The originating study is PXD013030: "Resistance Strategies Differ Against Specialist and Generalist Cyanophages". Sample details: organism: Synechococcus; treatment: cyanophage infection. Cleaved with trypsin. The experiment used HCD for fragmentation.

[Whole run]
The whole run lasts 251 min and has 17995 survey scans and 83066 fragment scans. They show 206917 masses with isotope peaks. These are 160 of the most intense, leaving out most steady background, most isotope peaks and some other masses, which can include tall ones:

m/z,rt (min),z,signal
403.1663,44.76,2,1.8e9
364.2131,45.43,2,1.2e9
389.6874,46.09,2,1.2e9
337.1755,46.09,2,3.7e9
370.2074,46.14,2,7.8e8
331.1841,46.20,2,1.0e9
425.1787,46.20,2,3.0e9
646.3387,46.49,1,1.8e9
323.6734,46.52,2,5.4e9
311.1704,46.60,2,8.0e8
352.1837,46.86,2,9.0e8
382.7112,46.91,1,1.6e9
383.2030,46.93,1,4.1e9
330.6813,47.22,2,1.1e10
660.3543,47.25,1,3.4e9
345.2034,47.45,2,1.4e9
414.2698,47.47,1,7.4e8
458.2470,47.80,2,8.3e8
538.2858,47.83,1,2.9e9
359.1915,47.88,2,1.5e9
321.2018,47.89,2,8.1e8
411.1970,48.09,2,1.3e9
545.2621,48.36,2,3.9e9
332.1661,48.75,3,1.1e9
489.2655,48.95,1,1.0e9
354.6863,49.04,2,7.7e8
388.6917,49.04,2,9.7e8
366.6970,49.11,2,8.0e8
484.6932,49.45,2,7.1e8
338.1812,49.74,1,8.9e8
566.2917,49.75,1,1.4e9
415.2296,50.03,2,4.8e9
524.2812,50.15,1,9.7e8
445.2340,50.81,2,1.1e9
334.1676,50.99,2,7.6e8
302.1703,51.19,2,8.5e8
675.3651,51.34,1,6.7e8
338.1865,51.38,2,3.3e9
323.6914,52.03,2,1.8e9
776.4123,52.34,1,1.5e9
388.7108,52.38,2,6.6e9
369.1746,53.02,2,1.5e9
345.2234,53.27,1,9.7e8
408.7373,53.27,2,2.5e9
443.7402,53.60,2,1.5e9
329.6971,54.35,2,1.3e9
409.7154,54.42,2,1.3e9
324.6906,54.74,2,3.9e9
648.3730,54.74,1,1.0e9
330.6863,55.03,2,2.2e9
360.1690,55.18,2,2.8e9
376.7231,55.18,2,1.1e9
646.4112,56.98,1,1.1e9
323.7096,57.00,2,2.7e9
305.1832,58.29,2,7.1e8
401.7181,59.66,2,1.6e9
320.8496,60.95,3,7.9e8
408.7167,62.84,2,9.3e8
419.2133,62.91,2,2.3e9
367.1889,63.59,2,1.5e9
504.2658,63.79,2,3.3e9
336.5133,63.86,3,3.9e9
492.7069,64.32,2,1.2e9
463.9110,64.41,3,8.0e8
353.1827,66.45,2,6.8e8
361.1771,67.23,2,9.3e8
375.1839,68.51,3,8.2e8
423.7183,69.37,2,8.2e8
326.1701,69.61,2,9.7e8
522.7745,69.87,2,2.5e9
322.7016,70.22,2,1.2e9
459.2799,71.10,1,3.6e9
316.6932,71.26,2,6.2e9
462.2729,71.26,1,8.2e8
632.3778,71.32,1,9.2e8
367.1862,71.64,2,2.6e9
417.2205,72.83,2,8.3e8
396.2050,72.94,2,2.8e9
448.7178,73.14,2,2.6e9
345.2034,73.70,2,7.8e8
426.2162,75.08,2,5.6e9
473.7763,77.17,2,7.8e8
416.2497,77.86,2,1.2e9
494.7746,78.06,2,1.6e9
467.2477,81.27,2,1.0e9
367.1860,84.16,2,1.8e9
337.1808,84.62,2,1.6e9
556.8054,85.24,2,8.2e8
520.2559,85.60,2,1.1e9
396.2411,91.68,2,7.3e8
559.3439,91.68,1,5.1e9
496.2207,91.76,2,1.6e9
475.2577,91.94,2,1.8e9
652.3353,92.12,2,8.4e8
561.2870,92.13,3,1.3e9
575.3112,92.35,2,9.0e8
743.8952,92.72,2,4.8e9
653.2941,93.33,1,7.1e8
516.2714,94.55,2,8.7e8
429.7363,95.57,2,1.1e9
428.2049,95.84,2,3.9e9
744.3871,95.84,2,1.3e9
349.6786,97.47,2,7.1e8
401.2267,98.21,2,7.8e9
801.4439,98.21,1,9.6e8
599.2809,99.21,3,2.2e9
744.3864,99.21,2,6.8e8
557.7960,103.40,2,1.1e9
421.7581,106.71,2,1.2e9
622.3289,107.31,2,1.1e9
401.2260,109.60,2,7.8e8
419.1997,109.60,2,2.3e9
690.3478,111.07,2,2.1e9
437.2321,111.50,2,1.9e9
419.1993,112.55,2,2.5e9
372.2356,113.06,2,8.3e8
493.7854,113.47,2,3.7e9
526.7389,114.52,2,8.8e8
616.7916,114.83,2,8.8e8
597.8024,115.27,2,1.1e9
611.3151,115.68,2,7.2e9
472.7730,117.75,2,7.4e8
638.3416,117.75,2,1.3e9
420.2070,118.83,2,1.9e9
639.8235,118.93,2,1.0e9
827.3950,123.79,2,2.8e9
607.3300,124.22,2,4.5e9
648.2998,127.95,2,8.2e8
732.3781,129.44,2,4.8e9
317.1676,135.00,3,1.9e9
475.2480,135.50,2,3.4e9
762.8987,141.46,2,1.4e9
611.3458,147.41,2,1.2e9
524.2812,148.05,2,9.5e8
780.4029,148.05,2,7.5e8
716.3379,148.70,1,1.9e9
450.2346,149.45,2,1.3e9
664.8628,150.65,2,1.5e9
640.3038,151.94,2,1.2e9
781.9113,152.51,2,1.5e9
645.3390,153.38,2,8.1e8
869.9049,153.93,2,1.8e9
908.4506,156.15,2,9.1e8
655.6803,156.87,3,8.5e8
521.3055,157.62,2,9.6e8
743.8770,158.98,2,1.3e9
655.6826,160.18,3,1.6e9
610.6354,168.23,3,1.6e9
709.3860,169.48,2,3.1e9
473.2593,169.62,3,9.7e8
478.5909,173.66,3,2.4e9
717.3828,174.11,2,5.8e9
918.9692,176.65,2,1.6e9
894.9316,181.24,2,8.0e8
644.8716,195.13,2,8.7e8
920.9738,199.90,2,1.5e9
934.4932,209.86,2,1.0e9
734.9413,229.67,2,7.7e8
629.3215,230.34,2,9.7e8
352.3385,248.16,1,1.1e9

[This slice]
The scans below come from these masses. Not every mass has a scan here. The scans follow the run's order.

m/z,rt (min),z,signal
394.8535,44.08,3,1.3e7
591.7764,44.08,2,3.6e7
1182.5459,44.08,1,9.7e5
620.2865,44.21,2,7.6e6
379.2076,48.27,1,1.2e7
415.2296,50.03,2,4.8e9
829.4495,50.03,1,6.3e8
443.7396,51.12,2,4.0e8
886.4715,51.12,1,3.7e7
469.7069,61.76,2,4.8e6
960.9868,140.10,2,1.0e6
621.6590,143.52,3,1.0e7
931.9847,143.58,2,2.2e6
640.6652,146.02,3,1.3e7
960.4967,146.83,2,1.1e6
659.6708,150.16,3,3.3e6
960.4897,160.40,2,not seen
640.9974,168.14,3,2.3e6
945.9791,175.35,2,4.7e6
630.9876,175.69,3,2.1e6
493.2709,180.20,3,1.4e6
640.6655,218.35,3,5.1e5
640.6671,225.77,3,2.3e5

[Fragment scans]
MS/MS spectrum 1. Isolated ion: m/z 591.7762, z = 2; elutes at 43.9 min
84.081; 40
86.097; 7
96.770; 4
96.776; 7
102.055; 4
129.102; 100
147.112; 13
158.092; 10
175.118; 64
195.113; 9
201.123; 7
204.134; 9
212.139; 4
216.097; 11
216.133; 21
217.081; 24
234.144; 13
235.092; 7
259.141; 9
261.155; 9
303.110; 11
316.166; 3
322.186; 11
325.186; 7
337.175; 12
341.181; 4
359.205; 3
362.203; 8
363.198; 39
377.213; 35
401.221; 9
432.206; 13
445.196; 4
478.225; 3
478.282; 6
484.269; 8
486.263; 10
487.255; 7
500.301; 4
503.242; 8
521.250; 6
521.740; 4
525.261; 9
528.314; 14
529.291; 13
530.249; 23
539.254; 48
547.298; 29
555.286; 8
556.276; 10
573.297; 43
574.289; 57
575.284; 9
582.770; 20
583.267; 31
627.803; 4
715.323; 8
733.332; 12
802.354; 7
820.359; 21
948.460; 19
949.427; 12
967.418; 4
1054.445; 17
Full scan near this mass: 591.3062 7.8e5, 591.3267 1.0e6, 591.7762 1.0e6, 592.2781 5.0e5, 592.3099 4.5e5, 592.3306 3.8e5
Ranked matches:
  KSATDETSKES - 99%
Fragment ions:
235.092  y2
967.418  y9
1054.445  y10
216.133  b2
503.242  b5
733.332  b7
820.359  b8
948.460  b9
539.254  b10²⁺
217.081  y2-H2O
432.206  y4-H2O
715.323  b7-H2O
802.354  b8-H2O
530.249  b10-H2O²⁺
582.770  parent-H2O²⁺
583.267  parent-NH3²⁺
84.081  imm K-NH3
102.055  imm E

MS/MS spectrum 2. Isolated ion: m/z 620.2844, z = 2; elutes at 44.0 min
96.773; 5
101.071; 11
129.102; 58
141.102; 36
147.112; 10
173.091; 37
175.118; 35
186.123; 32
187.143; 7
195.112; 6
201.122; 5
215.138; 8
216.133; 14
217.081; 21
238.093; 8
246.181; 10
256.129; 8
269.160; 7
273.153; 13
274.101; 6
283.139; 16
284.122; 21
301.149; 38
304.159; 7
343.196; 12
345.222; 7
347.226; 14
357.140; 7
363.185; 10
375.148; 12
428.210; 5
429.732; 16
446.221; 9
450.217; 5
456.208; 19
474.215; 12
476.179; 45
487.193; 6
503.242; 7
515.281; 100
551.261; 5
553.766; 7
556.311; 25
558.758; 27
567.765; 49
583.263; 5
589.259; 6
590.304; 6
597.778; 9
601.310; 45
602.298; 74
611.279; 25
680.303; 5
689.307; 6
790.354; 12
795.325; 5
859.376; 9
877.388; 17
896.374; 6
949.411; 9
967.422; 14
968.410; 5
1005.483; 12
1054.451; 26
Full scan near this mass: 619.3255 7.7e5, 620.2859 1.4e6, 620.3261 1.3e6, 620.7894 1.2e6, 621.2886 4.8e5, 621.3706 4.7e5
Relative to scan 1, the neutral mass is about 57.02 Da heavier. Recurring here: that scan's y9 and y10. Moved by the same mass, divided by the ion's charge: scan 1's b2 to 273.153, b7 to 790.354, b8 to 877.388, b9 to 1005.483, b10²⁺ to 567.765.
Ranked matches:
  K(cam)SATDETSKES - 50%
  (cam)-KSATDETSKES - 35%
Positional isomers that this scan does not fully resolve.
Fragment ions, assuming the first:
363.185  y3
450.217  y4
551.261  y5
680.303  y6
795.325  y7
896.374  y8
967.422  y9
1054.451  y10
273.153  b2
689.307  b6
790.354  b7
877.388  b8
1005.483  b9
503.242  b9²⁺
567.765  b10²⁺
217.081  y2-H2O
949.411  y9-H2O
256.129  b2-NH3
428.210  b4-NH3
859.376  b8-H2O
558.758  b10-H2O²⁺
611.279  parent-H2O²⁺
375.148  internal-SATD
446.221  internal-ETSK

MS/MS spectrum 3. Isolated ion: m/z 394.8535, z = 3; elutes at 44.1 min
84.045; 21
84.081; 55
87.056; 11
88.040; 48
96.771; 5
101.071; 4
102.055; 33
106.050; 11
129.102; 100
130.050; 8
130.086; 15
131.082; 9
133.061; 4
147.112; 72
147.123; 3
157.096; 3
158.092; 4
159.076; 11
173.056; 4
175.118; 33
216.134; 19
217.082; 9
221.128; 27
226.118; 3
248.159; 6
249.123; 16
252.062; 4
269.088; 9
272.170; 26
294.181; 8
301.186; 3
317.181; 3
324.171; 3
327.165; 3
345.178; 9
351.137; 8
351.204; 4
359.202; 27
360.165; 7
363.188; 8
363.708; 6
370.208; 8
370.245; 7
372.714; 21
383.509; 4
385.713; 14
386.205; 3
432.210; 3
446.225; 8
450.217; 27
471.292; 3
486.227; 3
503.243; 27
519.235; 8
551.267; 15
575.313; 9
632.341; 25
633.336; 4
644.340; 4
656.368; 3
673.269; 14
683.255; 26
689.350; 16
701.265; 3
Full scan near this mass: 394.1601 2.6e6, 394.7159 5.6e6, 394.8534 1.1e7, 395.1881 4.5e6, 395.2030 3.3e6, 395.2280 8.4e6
Ranked matches:
  KSATDETSKES - 99%
Fragment ions:
106.050  y1
363.188  y3
450.217  y4
551.267  y5
216.134  b2
503.243  b5
88.040  y1-H2O
217.082  y2-H2O
345.178  y3-H2O
432.210  y4-H2O
370.208  b4-H2O
486.227  b5-NH3
317.181  internal-TSK
446.225  internal-ETSK
84.045  imm E-H2O
84.081  imm K-NH3
102.055  imm E

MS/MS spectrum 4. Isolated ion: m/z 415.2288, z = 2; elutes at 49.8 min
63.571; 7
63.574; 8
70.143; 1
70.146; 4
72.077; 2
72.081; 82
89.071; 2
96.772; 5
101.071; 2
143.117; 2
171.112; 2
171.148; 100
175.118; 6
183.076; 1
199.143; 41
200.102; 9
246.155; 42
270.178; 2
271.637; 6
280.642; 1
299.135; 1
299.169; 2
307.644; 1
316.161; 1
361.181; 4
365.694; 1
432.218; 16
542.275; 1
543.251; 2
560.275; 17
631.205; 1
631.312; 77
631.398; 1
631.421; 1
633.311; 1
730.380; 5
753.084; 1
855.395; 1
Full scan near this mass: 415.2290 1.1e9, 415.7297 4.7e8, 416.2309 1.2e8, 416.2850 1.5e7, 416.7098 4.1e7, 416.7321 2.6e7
Ranked matches:
  VVAQADAR - 99%
Fragment ions:
175.118  y1
246.155  y2
361.181  y3
432.218  y4
560.275  y5
280.642  y5²⁺
631.312  y6
316.161  y6²⁺
730.380  y7
365.694  y7²⁺
199.143  b2
270.178  b3
543.251  y5-NH3
271.637  y5-H2O²⁺
307.644  y6-NH3²⁺
171.148  a2
143.117  internal-VA-CO
171.112  internal-VA
200.102  internal-AQ
299.169  internal-VAQ
72.081  imm V
101.071  imm Q

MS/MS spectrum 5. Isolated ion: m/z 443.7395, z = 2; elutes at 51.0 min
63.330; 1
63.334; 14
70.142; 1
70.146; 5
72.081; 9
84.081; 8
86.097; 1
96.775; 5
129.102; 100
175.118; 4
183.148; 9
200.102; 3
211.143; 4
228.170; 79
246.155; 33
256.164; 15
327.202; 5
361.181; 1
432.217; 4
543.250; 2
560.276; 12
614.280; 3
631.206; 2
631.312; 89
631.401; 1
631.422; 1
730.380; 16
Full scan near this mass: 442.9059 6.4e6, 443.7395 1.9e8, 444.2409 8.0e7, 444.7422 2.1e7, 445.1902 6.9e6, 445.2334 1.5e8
Compared with scan 4, this peptide measures about 57.02 Da heavier. The peaks in common include scan 4's y1, y2, y3, y4, y5, y6 and y7. Shifted by that mass: that scan's b2 to 256.164, b3 to 327.202.
Ranked matches:
  (cam)-VVAQADAR - 85%
  none of these - 15%
Fragment ions:
175.118  y1
246.155  y2
361.181  y3
432.217  y4
560.276  y5
631.312  y6
730.380  y7
256.164  b2
327.202  b3
543.250  y5-NH3
614.280  y6-NH3
129.102  a1
228.170  a2
200.102  internal-AQ
72.081  imm V

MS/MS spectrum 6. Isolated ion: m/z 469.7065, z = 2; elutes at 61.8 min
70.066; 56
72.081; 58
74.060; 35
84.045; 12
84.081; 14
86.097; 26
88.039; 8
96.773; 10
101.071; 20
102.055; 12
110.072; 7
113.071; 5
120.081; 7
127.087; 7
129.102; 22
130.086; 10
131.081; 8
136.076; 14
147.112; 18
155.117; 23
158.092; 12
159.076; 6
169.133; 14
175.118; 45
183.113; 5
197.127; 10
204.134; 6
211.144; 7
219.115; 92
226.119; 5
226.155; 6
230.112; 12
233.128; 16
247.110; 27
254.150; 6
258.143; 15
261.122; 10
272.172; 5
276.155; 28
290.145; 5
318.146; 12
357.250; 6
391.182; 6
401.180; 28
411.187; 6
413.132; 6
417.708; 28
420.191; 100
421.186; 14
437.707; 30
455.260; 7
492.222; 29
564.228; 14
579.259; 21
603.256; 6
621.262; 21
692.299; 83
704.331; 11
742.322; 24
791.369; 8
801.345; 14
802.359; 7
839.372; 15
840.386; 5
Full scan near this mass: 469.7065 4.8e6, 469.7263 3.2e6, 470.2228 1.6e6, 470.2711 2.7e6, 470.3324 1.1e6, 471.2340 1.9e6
Ranked matches:
  M(ox)VAEAMDR - 99%
Fragment ions:
175.118  y1
290.145  y2
421.186  y3
492.222  y4
621.262  y5
692.299  y6
791.369  y7
247.110  b2
318.146  b3
158.092  y1-NH3
603.256  y5-H2O
183.113  b2-CH4SO
254.150  b3-CH4SO
219.115  a2
437.707  parent-CH4SO²⁺
72.081  imm V
84.045  imm E-H2O
88.039  imm D
102.055  imm E

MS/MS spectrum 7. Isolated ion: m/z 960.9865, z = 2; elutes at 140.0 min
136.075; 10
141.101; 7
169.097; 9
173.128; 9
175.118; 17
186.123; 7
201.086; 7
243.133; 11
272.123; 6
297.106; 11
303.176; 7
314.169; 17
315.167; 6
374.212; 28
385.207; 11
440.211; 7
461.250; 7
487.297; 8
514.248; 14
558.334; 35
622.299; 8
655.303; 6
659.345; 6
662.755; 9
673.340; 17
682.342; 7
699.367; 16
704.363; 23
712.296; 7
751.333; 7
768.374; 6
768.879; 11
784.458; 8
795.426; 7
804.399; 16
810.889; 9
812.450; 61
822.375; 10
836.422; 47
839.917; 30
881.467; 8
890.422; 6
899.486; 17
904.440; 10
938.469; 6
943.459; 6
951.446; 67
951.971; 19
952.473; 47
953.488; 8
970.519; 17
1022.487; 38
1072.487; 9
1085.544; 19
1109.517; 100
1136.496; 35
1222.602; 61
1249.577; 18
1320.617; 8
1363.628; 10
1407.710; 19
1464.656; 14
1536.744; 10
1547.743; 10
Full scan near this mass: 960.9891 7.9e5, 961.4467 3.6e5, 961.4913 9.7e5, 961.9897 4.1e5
Ranked matches:
  LEAAEK(cm)LSANYDAIAQR - 75%
  none of these - 25%
Fragment ions:
175.118  y1
303.176  y2
374.212  y3
487.297  y4
558.334  y5
836.422  y7
1407.710  y12
704.363  y12²⁺
1536.744  y13
768.879  y13²⁺
804.399  y14²⁺
839.917  y15²⁺
904.440  y16²⁺
243.133  b2
314.169  b3
385.207  b4
514.248  b5
1085.544  b10
1363.628  b12
1547.743  b14
682.342  b6-H2O
795.426  b7-H2O
953.488  b9-H2O
951.971  parent-H2O²⁺
952.473  parent-NH3²⁺
201.086  internal-EA
272.123  internal-EAA
136.075  imm Y

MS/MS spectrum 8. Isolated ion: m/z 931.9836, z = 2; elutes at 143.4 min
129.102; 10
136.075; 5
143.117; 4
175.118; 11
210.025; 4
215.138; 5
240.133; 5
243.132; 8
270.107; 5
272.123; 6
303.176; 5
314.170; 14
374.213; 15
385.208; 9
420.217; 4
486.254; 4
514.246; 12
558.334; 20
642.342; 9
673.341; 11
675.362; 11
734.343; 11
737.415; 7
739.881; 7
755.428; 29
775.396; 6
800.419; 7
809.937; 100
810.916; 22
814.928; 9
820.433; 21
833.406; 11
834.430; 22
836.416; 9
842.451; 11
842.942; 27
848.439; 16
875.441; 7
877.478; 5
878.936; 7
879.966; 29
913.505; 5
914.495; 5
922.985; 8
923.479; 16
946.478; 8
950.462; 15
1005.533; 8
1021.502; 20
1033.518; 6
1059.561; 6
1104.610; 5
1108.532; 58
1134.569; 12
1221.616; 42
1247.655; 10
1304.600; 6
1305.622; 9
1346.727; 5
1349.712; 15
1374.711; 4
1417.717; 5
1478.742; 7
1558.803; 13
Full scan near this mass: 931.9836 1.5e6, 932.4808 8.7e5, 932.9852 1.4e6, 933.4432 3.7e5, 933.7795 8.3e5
Ranked matches:
  LEAAEKLSANYDAIAQR - 99%
Fragment ions:
175.118  y1
303.176  y2
374.213  y3
558.334  y5
836.416  y7
950.462  y8
1021.502  y9
1108.532  y10
1221.616  y11
1349.712  y12
675.362  y12²⁺
1478.742  y13
739.881  y13²⁺
775.396  y14²⁺
810.916  y15²⁺
875.441  y16²⁺
243.132  b2
314.170  b3
385.208  b4
514.246  b5
642.342  b6
755.428  b7
842.451  b8
913.505  b9
1305.622  b12
737.415  b7-H2O
215.138  a2
486.254  a5
922.985  parent-H2O²⁺
923.479  parent-NH3²⁺
272.123  internal-EAA
136.075  imm Y

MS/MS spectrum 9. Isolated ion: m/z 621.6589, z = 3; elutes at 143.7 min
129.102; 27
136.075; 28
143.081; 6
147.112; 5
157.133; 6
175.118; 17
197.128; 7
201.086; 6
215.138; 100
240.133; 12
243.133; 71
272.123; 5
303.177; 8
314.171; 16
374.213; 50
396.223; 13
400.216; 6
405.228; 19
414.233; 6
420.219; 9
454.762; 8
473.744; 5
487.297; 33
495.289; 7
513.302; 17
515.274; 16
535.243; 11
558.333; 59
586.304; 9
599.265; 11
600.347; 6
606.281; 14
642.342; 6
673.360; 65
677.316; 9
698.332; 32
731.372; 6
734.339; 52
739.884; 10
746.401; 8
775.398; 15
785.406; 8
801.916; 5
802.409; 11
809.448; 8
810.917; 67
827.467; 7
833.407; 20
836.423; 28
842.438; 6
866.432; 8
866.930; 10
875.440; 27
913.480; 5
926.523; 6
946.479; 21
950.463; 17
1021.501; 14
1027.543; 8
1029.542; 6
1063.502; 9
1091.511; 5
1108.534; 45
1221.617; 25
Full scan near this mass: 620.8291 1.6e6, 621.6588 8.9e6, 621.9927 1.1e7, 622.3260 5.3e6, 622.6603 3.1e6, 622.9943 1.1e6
The same neutral mass as scan 8, in a different charge state and at about the same time. Recurring here: scan 8's y8, y9, y10, y11, y13²⁺, y14²⁺, y15²⁺ and y16²⁺.
Ranked matches:
  LEAAEKLSANYDAIAQR - 99%
Fragment ions:
175.118  y1
303.177  y2
374.213  y3
487.297  y4
558.333  y5
673.360  y6
836.423  y7
950.463  y8
1021.501  y9
1108.534  y10
1221.617  y11
739.884  y13²⁺
775.398  y14²⁺
810.917  y15²⁺
875.440  y16²⁺
243.133  b2
314.171  b3
642.342  b6
1027.543  b10
1091.511  y10-NH3
731.372  y13-NH3²⁺
801.916  y15-H2O²⁺
802.409  y15-NH3²⁺
866.432  y16-H2O²⁺
866.930  y16-NH3²⁺
215.138  a2
143.081  internal-AA
201.086  internal-EA
272.123  internal-EAA
400.216  internal-AAEK
136.075  imm Y

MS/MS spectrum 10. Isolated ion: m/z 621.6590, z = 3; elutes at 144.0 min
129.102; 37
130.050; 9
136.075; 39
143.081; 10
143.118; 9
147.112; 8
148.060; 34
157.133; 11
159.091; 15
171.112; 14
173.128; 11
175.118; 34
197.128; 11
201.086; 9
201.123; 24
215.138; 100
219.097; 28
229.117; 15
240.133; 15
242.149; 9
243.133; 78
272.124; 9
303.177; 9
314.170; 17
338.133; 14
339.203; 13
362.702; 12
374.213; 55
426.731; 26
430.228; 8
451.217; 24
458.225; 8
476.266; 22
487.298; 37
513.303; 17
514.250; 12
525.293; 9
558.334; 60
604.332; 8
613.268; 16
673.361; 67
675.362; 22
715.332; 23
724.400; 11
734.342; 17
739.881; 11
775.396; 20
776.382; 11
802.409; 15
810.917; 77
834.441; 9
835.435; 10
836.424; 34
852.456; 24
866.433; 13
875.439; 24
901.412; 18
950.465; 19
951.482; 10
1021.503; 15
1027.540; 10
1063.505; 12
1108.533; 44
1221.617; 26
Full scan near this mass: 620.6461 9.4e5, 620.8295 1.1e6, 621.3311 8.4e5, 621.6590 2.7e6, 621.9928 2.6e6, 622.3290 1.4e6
Same precursor as scan 9 and at about the same time. Recurring here: scan 9's y8, y9, y10, y11, y13²⁺, y14²⁺, y15²⁺ and y16²⁺.
Ranked matches:
  LEAAEKLSANYDAIAQR - 99%
Fragment ions:
175.118  y1
303.177  y2
374.213  y3
487.298  y4
558.334  y5
673.361  y6
836.424  y7
950.465  y8
1021.503  y9
1108.533  y10
1221.617  y11
675.362  y12²⁺
739.881  y13²⁺
775.396  y14²⁺
810.917  y15²⁺
875.439  y16²⁺
243.133  b2
314.170  b3
514.250  b5
1027.540  b10
802.409  y15-NH3²⁺
866.433  y16-H2O²⁺
215.138  a2
143.081  internal-AA
173.128  internal-LS-CO
201.086  internal-EA
201.123  internal-LS
272.124  internal-EAA
136.075  imm Y

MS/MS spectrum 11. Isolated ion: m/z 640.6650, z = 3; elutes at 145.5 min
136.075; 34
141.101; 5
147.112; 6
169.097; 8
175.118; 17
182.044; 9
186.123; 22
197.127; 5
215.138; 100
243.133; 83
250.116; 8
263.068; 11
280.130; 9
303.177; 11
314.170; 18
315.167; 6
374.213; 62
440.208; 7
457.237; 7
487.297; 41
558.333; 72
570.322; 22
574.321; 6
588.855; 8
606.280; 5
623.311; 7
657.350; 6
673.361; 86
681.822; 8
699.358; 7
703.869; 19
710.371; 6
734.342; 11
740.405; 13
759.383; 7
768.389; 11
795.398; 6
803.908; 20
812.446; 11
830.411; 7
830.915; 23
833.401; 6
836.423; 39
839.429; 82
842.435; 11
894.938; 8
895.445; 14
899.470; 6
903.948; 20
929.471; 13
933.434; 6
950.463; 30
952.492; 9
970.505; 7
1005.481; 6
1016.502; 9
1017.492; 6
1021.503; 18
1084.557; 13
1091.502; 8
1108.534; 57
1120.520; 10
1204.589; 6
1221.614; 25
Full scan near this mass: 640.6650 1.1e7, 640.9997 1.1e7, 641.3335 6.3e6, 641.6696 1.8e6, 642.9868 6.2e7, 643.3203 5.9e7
Relative to scan 10, the neutral mass is about 57.02 Da heavier. Recurring here: scan 10's y4, y5, y6, y7, y8, y9, y10 and y11. Shifted by that mass, divided by the ion's charge: that scan's b10 to 1084.557, y12²⁺ to 703.869, y13²⁺ to 768.389, y14²⁺ to 803.908, y15²⁺ to 839.429.
Ranked matches:
  LEAAEK(cam)LSANYDAIAQR - 75%
  none of these - 25%
Fragment ions:
175.118  y1
303.177  y2
374.213  y3
487.297  y4
558.333  y5
673.361  y6
836.423  y7
950.463  y8
1021.503  y9
1108.534  y10
1221.614  y11
703.869  y12²⁺
768.389  y13²⁺
803.908  y14²⁺
839.429  y15²⁺
903.948  y16²⁺
243.133  b2
314.170  b3
699.358  b6
812.446  b7
899.470  b8
1084.557  b10
681.822  b12²⁺
933.434  y8-NH3
1091.502  y10-NH3
1204.589  y11-NH3
759.383  y13-H2O²⁺
795.398  y14-NH3²⁺
830.915  y15-NH3²⁺
894.938  y16-H2O²⁺
215.138  a2
315.167  internal-EK(cam)
457.237  internal-AAEK(cam)
136.075  imm Y
895.445  y16-H2O²⁺ 13C

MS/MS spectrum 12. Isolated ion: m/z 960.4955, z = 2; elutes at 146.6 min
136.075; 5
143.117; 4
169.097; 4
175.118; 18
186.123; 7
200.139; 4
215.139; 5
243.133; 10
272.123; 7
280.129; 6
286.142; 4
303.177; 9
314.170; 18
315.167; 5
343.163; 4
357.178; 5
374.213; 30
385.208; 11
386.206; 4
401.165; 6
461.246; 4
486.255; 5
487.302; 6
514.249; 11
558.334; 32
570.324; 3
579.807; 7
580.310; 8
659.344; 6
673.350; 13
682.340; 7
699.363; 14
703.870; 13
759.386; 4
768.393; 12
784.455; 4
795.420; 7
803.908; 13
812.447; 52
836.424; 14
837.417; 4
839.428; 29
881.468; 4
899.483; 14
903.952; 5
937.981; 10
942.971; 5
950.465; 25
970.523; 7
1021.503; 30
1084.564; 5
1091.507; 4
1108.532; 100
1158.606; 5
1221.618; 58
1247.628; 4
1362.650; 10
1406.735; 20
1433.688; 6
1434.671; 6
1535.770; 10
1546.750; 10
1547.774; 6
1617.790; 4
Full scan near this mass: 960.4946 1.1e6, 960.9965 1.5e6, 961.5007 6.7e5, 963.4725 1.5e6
Compared with scan 10, this peptide measures about 57.02 Da heavier. The peaks in common include scan 10's y3, y4, y5, y7, y8, y9, y10 and y11. Shifted by that mass, divided by the ion's charge: scan 10's b10 to 1084.564, y12²⁺ to 703.870, y13²⁺ to 768.393, y14²⁺ to 803.908, y15²⁺ to 839.428.
Ranked matches:
  LEAAEK(cam)LSANYDAIAQR - 90%
Fragment ions:
175.118  y1
303.177  y2
374.213  y3
487.302  y4
558.334  y5
836.424  y7
950.465  y8
1021.503  y9
1108.532  y10
1221.618  y11
1406.735  y12
703.870  y12²⁺
1535.770  y13
768.393  y13²⁺
803.908  y14²⁺
839.428  y15²⁺
903.952  y16²⁺
243.133  b2
314.170  b3
385.208  b4
514.249  b5
699.363  b6
812.447  b7
899.483  b8
970.523  b9
1084.564  b10
1247.628  b11
1362.650  b12
1433.688  b13
1091.507  y10-NH3
759.386  y13-H2O²⁺
682.340  b6-NH3
795.420  b7-NH3
881.468  b8-H2O
215.139  a2
486.255  a5
784.455  a7
272.123  internal-EAA
315.167  internal-EK(cam)
401.165  internal-EAAE
136.075  imm Y

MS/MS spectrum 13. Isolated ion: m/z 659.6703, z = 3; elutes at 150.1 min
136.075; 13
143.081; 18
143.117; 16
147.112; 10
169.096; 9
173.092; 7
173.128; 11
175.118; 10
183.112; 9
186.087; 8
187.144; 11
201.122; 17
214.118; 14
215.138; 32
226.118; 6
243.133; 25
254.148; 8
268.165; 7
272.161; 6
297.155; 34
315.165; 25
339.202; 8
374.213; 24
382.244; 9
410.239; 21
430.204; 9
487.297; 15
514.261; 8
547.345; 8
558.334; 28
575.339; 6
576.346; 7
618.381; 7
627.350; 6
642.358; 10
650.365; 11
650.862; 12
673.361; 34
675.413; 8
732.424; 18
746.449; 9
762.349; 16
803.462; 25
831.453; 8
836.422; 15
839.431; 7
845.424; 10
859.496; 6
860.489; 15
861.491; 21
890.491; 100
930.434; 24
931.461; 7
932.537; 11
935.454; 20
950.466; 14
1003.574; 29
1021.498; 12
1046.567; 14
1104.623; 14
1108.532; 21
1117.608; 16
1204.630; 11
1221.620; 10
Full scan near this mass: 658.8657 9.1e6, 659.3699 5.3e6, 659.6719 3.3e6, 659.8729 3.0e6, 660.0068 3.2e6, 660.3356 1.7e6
Compared with scan 12, the neutral mass is about 57.01 Da heavier. Shared peaks include that scan's y3, y4, y5, y7, y8, y9, y10 and y11.
Ranked matches:
  LEAAEK(glut)LSANYDAIAQR - 90%
Fragment ions:
175.118  y1
374.213  y3
487.297  y4
558.334  y5
673.361  y6
836.422  y7
950.466  y8
1021.498  y9
1108.532  y10
1221.620  y11
243.133  b2
514.261  b9²⁺
215.138  a2
254.148  internal-LSA-H2O
272.161  internal-LSA
136.075  imm Y

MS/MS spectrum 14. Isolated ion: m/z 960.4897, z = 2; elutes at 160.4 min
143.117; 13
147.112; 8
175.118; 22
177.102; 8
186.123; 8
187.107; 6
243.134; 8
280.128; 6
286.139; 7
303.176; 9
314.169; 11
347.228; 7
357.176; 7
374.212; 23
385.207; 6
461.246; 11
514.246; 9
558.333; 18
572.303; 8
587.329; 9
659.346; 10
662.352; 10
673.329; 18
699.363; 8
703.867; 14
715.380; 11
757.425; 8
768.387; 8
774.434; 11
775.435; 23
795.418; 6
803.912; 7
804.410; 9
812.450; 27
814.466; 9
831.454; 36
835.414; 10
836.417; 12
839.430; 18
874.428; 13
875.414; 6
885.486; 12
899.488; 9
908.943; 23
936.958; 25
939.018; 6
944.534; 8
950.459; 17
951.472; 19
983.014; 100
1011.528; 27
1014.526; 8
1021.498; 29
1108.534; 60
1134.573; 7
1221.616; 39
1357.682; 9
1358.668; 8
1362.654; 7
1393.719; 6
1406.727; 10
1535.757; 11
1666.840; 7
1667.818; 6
Same precursor as scan 12, but 14 min later. The peaks in common include that scan's y10, y11, y12, y12²⁺, y13, y13²⁺, y14²⁺ and y15²⁺.
Ranked matches:
  LEAAEK(cam)LSANYDAIAQR - 90%
Fragment ions:
175.118  y1
303.176  y2
374.212  y3
558.333  y5
836.417  y7
950.459  y8
1021.498  y9
1108.534  y10
1221.616  y11
1406.727  y12
703.867  y12²⁺
1535.757  y13
768.387  y13²⁺
803.912  y14²⁺
839.430  y15²⁺
243.134  b2
314.169  b3
385.207  b4
514.246  b5
699.363  b6
812.450  b7
899.488  b8
1362.654  b12
795.418  b7-NH3
951.472  parent-H2O²⁺
804.410  y14²⁺ 13C

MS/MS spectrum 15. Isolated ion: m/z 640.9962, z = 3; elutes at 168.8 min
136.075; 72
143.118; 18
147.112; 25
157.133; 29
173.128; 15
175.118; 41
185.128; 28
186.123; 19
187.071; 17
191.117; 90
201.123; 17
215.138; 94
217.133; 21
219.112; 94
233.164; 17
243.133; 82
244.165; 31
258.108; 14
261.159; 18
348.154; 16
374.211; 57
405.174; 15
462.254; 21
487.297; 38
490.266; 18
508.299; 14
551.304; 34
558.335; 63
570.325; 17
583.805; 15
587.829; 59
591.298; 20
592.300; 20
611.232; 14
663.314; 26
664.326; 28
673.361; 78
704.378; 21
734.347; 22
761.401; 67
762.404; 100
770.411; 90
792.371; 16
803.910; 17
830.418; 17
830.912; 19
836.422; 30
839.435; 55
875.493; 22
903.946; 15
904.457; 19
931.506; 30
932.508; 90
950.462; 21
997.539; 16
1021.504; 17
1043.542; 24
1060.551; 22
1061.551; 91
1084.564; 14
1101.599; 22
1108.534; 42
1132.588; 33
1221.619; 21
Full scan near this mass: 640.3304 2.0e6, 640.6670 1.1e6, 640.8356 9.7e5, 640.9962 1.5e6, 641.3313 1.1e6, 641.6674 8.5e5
Against scan 12, the neutral mass is about 0.99 Da heavier. The peaks in common include that scan's y3, y4, y5, y7, y8, y9, y10 and y11.
Ranked matches:
  LEAAEK(cm)LSANYDAIAQR - 70%
  none of these - 30%
Fragment ions:
175.118  y1
374.211  y3
487.297  y4
558.335  y5
673.361  y6
836.422  y7
950.462  y8
1021.504  y9
1108.534  y10
1221.619  y11
243.133  b2
830.912  y15-H2O²⁺
215.138  a2
136.075  imm Y

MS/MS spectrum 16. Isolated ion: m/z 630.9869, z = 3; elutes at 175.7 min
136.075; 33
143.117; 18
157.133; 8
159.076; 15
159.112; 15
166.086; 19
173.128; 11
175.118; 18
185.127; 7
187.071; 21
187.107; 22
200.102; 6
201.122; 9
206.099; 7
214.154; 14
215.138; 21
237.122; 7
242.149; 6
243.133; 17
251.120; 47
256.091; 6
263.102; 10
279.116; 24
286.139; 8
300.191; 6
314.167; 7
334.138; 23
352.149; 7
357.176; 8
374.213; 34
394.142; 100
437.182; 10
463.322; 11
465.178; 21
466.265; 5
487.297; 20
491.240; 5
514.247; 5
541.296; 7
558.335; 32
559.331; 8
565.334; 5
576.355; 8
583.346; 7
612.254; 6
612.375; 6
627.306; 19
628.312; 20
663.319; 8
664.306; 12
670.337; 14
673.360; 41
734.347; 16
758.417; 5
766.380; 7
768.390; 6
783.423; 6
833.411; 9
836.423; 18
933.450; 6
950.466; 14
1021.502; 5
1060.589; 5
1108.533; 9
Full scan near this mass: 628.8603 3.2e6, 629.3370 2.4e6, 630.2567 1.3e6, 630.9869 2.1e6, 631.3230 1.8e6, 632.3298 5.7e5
Relative to scan 10, this peptide measures about 27.98 Da heavier. Recurring here: that scan's y3, y4, y5, y6, y7, y8, y9 and y10.
Ranked matches:
  LEAAEK(fo)LSANYDAIAQR - 90%
Fragment ions:
175.118  y1
374.213  y3
487.297  y4
558.335  y5
673.360  y6
836.423  y7
950.466  y8
1021.502  y9
1108.533  y10
243.133  b2
314.167  b3
514.247  b5
670.337  b6
783.423  b7
215.138  a2
357.176  internal-AEK(fo)
136.075  imm Y

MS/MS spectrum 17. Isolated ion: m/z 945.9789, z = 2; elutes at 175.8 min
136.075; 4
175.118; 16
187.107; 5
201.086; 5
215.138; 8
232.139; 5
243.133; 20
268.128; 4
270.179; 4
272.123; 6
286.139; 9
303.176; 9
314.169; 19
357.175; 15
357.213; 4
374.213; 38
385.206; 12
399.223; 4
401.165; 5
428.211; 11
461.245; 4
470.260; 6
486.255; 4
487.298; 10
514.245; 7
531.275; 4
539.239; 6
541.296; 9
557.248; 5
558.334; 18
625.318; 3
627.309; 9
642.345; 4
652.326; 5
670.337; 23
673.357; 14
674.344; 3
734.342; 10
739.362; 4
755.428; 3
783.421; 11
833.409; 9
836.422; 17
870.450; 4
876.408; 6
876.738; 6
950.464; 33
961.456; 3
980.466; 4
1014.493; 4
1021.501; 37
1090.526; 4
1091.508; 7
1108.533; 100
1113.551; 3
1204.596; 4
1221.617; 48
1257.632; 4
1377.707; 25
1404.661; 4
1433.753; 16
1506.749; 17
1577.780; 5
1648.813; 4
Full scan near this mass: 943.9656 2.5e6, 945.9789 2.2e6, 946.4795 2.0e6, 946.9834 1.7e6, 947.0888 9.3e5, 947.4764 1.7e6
Same neutral mass as scan 16, at another charge and at about the same time. The peaks in common include scan 16's y3, y4, y5, y6, y7, y8, y9 and y10.
Ranked matches:
  LEAAEK(fo)LSANYDAIAQR - 90%
Fragment ions:
175.118  y1
303.176  y2
374.213  y3
487.298  y4
558.334  y5
673.357  y6
836.422  y7
950.464  y8
1021.501  y9
1108.533  y10
1221.617  y11
1377.707  y12
1506.749  y13
1577.780  y14
1648.813  y15
243.133  b2
314.169  b3
385.206  b4
514.245  b5
670.337  b6
783.421  b7
870.450  b8
1404.661  b13
1090.526  y10-H2O
1091.508  y10-NH3
1204.596  y11-NH3
652.326  b6-H2O
215.138  a2
357.213  a4
486.255  a5
642.345  a6
755.428  a7
201.086  internal-EA
268.128  internal-EK(fo)-H2O
270.179  internal-K(fo)L
272.123  internal-EAA
286.139  internal-EK(fo)
357.175  internal-AEK(fo)
399.223  internal-EK(fo)L
401.165  internal-EAAE
428.211  internal-AAEK(fo)
470.260  internal-AEK(fo)L
136.075  imm Y

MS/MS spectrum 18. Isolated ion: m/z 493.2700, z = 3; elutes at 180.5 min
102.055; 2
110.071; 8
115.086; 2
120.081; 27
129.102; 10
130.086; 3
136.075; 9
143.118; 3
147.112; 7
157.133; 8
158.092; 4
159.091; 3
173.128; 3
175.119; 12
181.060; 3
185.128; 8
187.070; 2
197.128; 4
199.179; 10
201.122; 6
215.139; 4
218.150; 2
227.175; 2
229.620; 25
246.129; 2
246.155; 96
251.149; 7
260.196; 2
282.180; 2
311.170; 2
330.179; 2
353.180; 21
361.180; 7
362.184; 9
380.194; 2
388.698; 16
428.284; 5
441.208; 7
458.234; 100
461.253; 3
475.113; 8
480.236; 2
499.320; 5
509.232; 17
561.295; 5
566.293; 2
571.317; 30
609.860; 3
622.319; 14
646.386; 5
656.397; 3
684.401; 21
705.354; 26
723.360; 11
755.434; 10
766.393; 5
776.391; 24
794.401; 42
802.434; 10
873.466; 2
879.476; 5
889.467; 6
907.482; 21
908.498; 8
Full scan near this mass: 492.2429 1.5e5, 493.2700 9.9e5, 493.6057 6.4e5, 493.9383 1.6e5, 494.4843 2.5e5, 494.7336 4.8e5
Ranked matches:
  HLEELTALLPDAR - 99%
Fragment ions:
175.119  y1
246.155  y2
361.180  y3
458.234  y4
229.620  y4²⁺
571.317  y5
684.401  y6
755.434  y7
251.149  b2
380.194  b3
509.232  b4
622.319  b5
723.360  b6
362.184  b6²⁺
794.401  b7
907.482  b8
158.092  y1-NH3
441.208  y4-NH3
705.354  b6-H2O
353.180  b6-H2O²⁺
776.391  b7-H2O
388.698  b7-H2O²⁺
889.467  b8-H2O
157.133  internal-AL-CO
185.128  internal-AL
187.070  internal-DA
197.128  internal-LT-H2O
199.179  internal-LL-CO
215.139  internal-LT
227.175  internal-LL
102.055  imm E
110.071  imm H

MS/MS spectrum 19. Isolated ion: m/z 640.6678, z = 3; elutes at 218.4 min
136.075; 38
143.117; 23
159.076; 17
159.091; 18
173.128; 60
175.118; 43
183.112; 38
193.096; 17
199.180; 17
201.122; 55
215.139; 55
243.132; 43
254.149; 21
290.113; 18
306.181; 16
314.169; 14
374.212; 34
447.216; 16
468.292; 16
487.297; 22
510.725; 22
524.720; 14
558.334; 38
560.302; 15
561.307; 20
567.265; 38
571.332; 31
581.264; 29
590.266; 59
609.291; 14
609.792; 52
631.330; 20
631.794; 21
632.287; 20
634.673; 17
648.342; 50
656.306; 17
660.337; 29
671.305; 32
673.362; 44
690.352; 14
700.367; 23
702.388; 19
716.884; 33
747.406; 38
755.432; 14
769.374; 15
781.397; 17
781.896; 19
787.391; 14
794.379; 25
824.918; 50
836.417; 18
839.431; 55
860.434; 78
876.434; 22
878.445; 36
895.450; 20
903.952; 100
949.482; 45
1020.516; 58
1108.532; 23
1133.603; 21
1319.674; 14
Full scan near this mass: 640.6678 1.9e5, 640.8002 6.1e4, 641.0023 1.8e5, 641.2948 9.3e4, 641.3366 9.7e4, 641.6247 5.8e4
The same neutral mass as scan 12, at another charge, but 72 min later. Recurring here: scan 12's y1, y3, y4, y5, y7, y10, y15²⁺ and y16²⁺.
Ranked matches:
  LEAAEK(cam)LSANYDAIAQR - 60%
  LEAAE(cam)KLSANYDAIAQR - 15%
  none of these - 25%
Positional isomers that this scan does not fully resolve.
Fragment ions, assuming the first:
175.118  y1
374.212  y3
487.297  y4
558.334  y5
673.362  y6
836.417  y7
1108.532  y10
839.431  y15²⁺
903.952  y16²⁺
243.132  b2
314.169  b3
895.450  y16-NH3²⁺
215.139  a2
136.075  imm Y

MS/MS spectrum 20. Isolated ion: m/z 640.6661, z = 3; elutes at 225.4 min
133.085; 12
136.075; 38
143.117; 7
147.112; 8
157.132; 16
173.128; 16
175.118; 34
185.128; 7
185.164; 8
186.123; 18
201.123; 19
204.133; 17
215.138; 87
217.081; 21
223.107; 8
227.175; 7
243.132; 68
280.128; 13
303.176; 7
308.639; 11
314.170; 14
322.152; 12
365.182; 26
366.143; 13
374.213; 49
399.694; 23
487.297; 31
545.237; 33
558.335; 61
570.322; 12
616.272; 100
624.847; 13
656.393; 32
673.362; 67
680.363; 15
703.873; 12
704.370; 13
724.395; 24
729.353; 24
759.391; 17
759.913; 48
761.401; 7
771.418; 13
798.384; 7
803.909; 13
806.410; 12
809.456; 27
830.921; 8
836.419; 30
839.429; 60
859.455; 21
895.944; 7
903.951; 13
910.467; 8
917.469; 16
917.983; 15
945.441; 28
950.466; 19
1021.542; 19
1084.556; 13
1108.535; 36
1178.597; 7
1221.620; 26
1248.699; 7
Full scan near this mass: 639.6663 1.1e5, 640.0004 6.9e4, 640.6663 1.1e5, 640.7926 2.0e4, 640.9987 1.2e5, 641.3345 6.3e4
The same neutral mass as scan 12, at another charge, but 79 min later. The peaks in common include that scan's y7, y8, y10, y11, y12²⁺, y14²⁺, y15²⁺ and y16²⁺.
Ranked matches:
  LEAAEK(cam)LSANYDAIAQR - 85%
  none of these - 15%
Fragment ions:
175.118  y1
303.176  y2
374.213  y3
487.297  y4
558.335  y5
673.362  y6
836.419  y7
950.466  y8
1108.535  y10
1221.620  y11
703.873  y12²⁺
803.909  y14²⁺
839.429  y15²⁺
903.951  y16²⁺
243.132  b2
314.170  b3
1084.556  b10
759.391  y13-H2O²⁺
830.921  y15-NH3²⁺
215.138  a2
157.132  internal-AI-CO
173.128  internal-LS-CO
185.128  internal-AI
201.123  internal-LS
136.075  imm Y
704.370  y12²⁺ 13C

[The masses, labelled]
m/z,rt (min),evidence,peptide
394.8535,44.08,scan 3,KSATDETSKES
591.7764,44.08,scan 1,KSATDETSKES
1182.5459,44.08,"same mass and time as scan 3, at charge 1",KSATDETSKES
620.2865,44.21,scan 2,K(cam)SATDETSKES (site uncertain)
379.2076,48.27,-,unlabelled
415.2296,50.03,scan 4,VVAQADAR
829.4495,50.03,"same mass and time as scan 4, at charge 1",VVAQADAR
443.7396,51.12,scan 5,(cam)-VVAQADAR
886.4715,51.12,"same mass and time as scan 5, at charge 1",(cam)-VVAQADAR
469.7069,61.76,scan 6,M(ox)VAEAMDR
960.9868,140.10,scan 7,LEAAEK(cm)LSANYDAIAQR (uncertain)
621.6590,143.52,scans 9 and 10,LEAAEKLSANYDAIAQR
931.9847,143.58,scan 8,LEAAEKLSANYDAIAQR
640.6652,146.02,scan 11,LEAAEK(cam)LSANYDAIAQR (uncertain)
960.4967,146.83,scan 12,LEAAEK(cam)LSANYDAIAQR
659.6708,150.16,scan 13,LEAAEK(glut)LSANYDAIAQR
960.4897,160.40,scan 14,LEAAEK(cam)LSANYDAIAQR
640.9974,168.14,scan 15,LEAAEK(cm)LSANYDAIAQR (uncertain)
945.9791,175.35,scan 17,LEAAEK(fo)LSANYDAIAQR
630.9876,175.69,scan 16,LEAAEK(fo)LSANYDAIAQR
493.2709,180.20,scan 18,HLEELTALLPDAR
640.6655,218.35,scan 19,LEAAEK(cam)LSANYDAIAQR (uncertain)
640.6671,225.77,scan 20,LEAAEK(cam)LSANYDAIAQR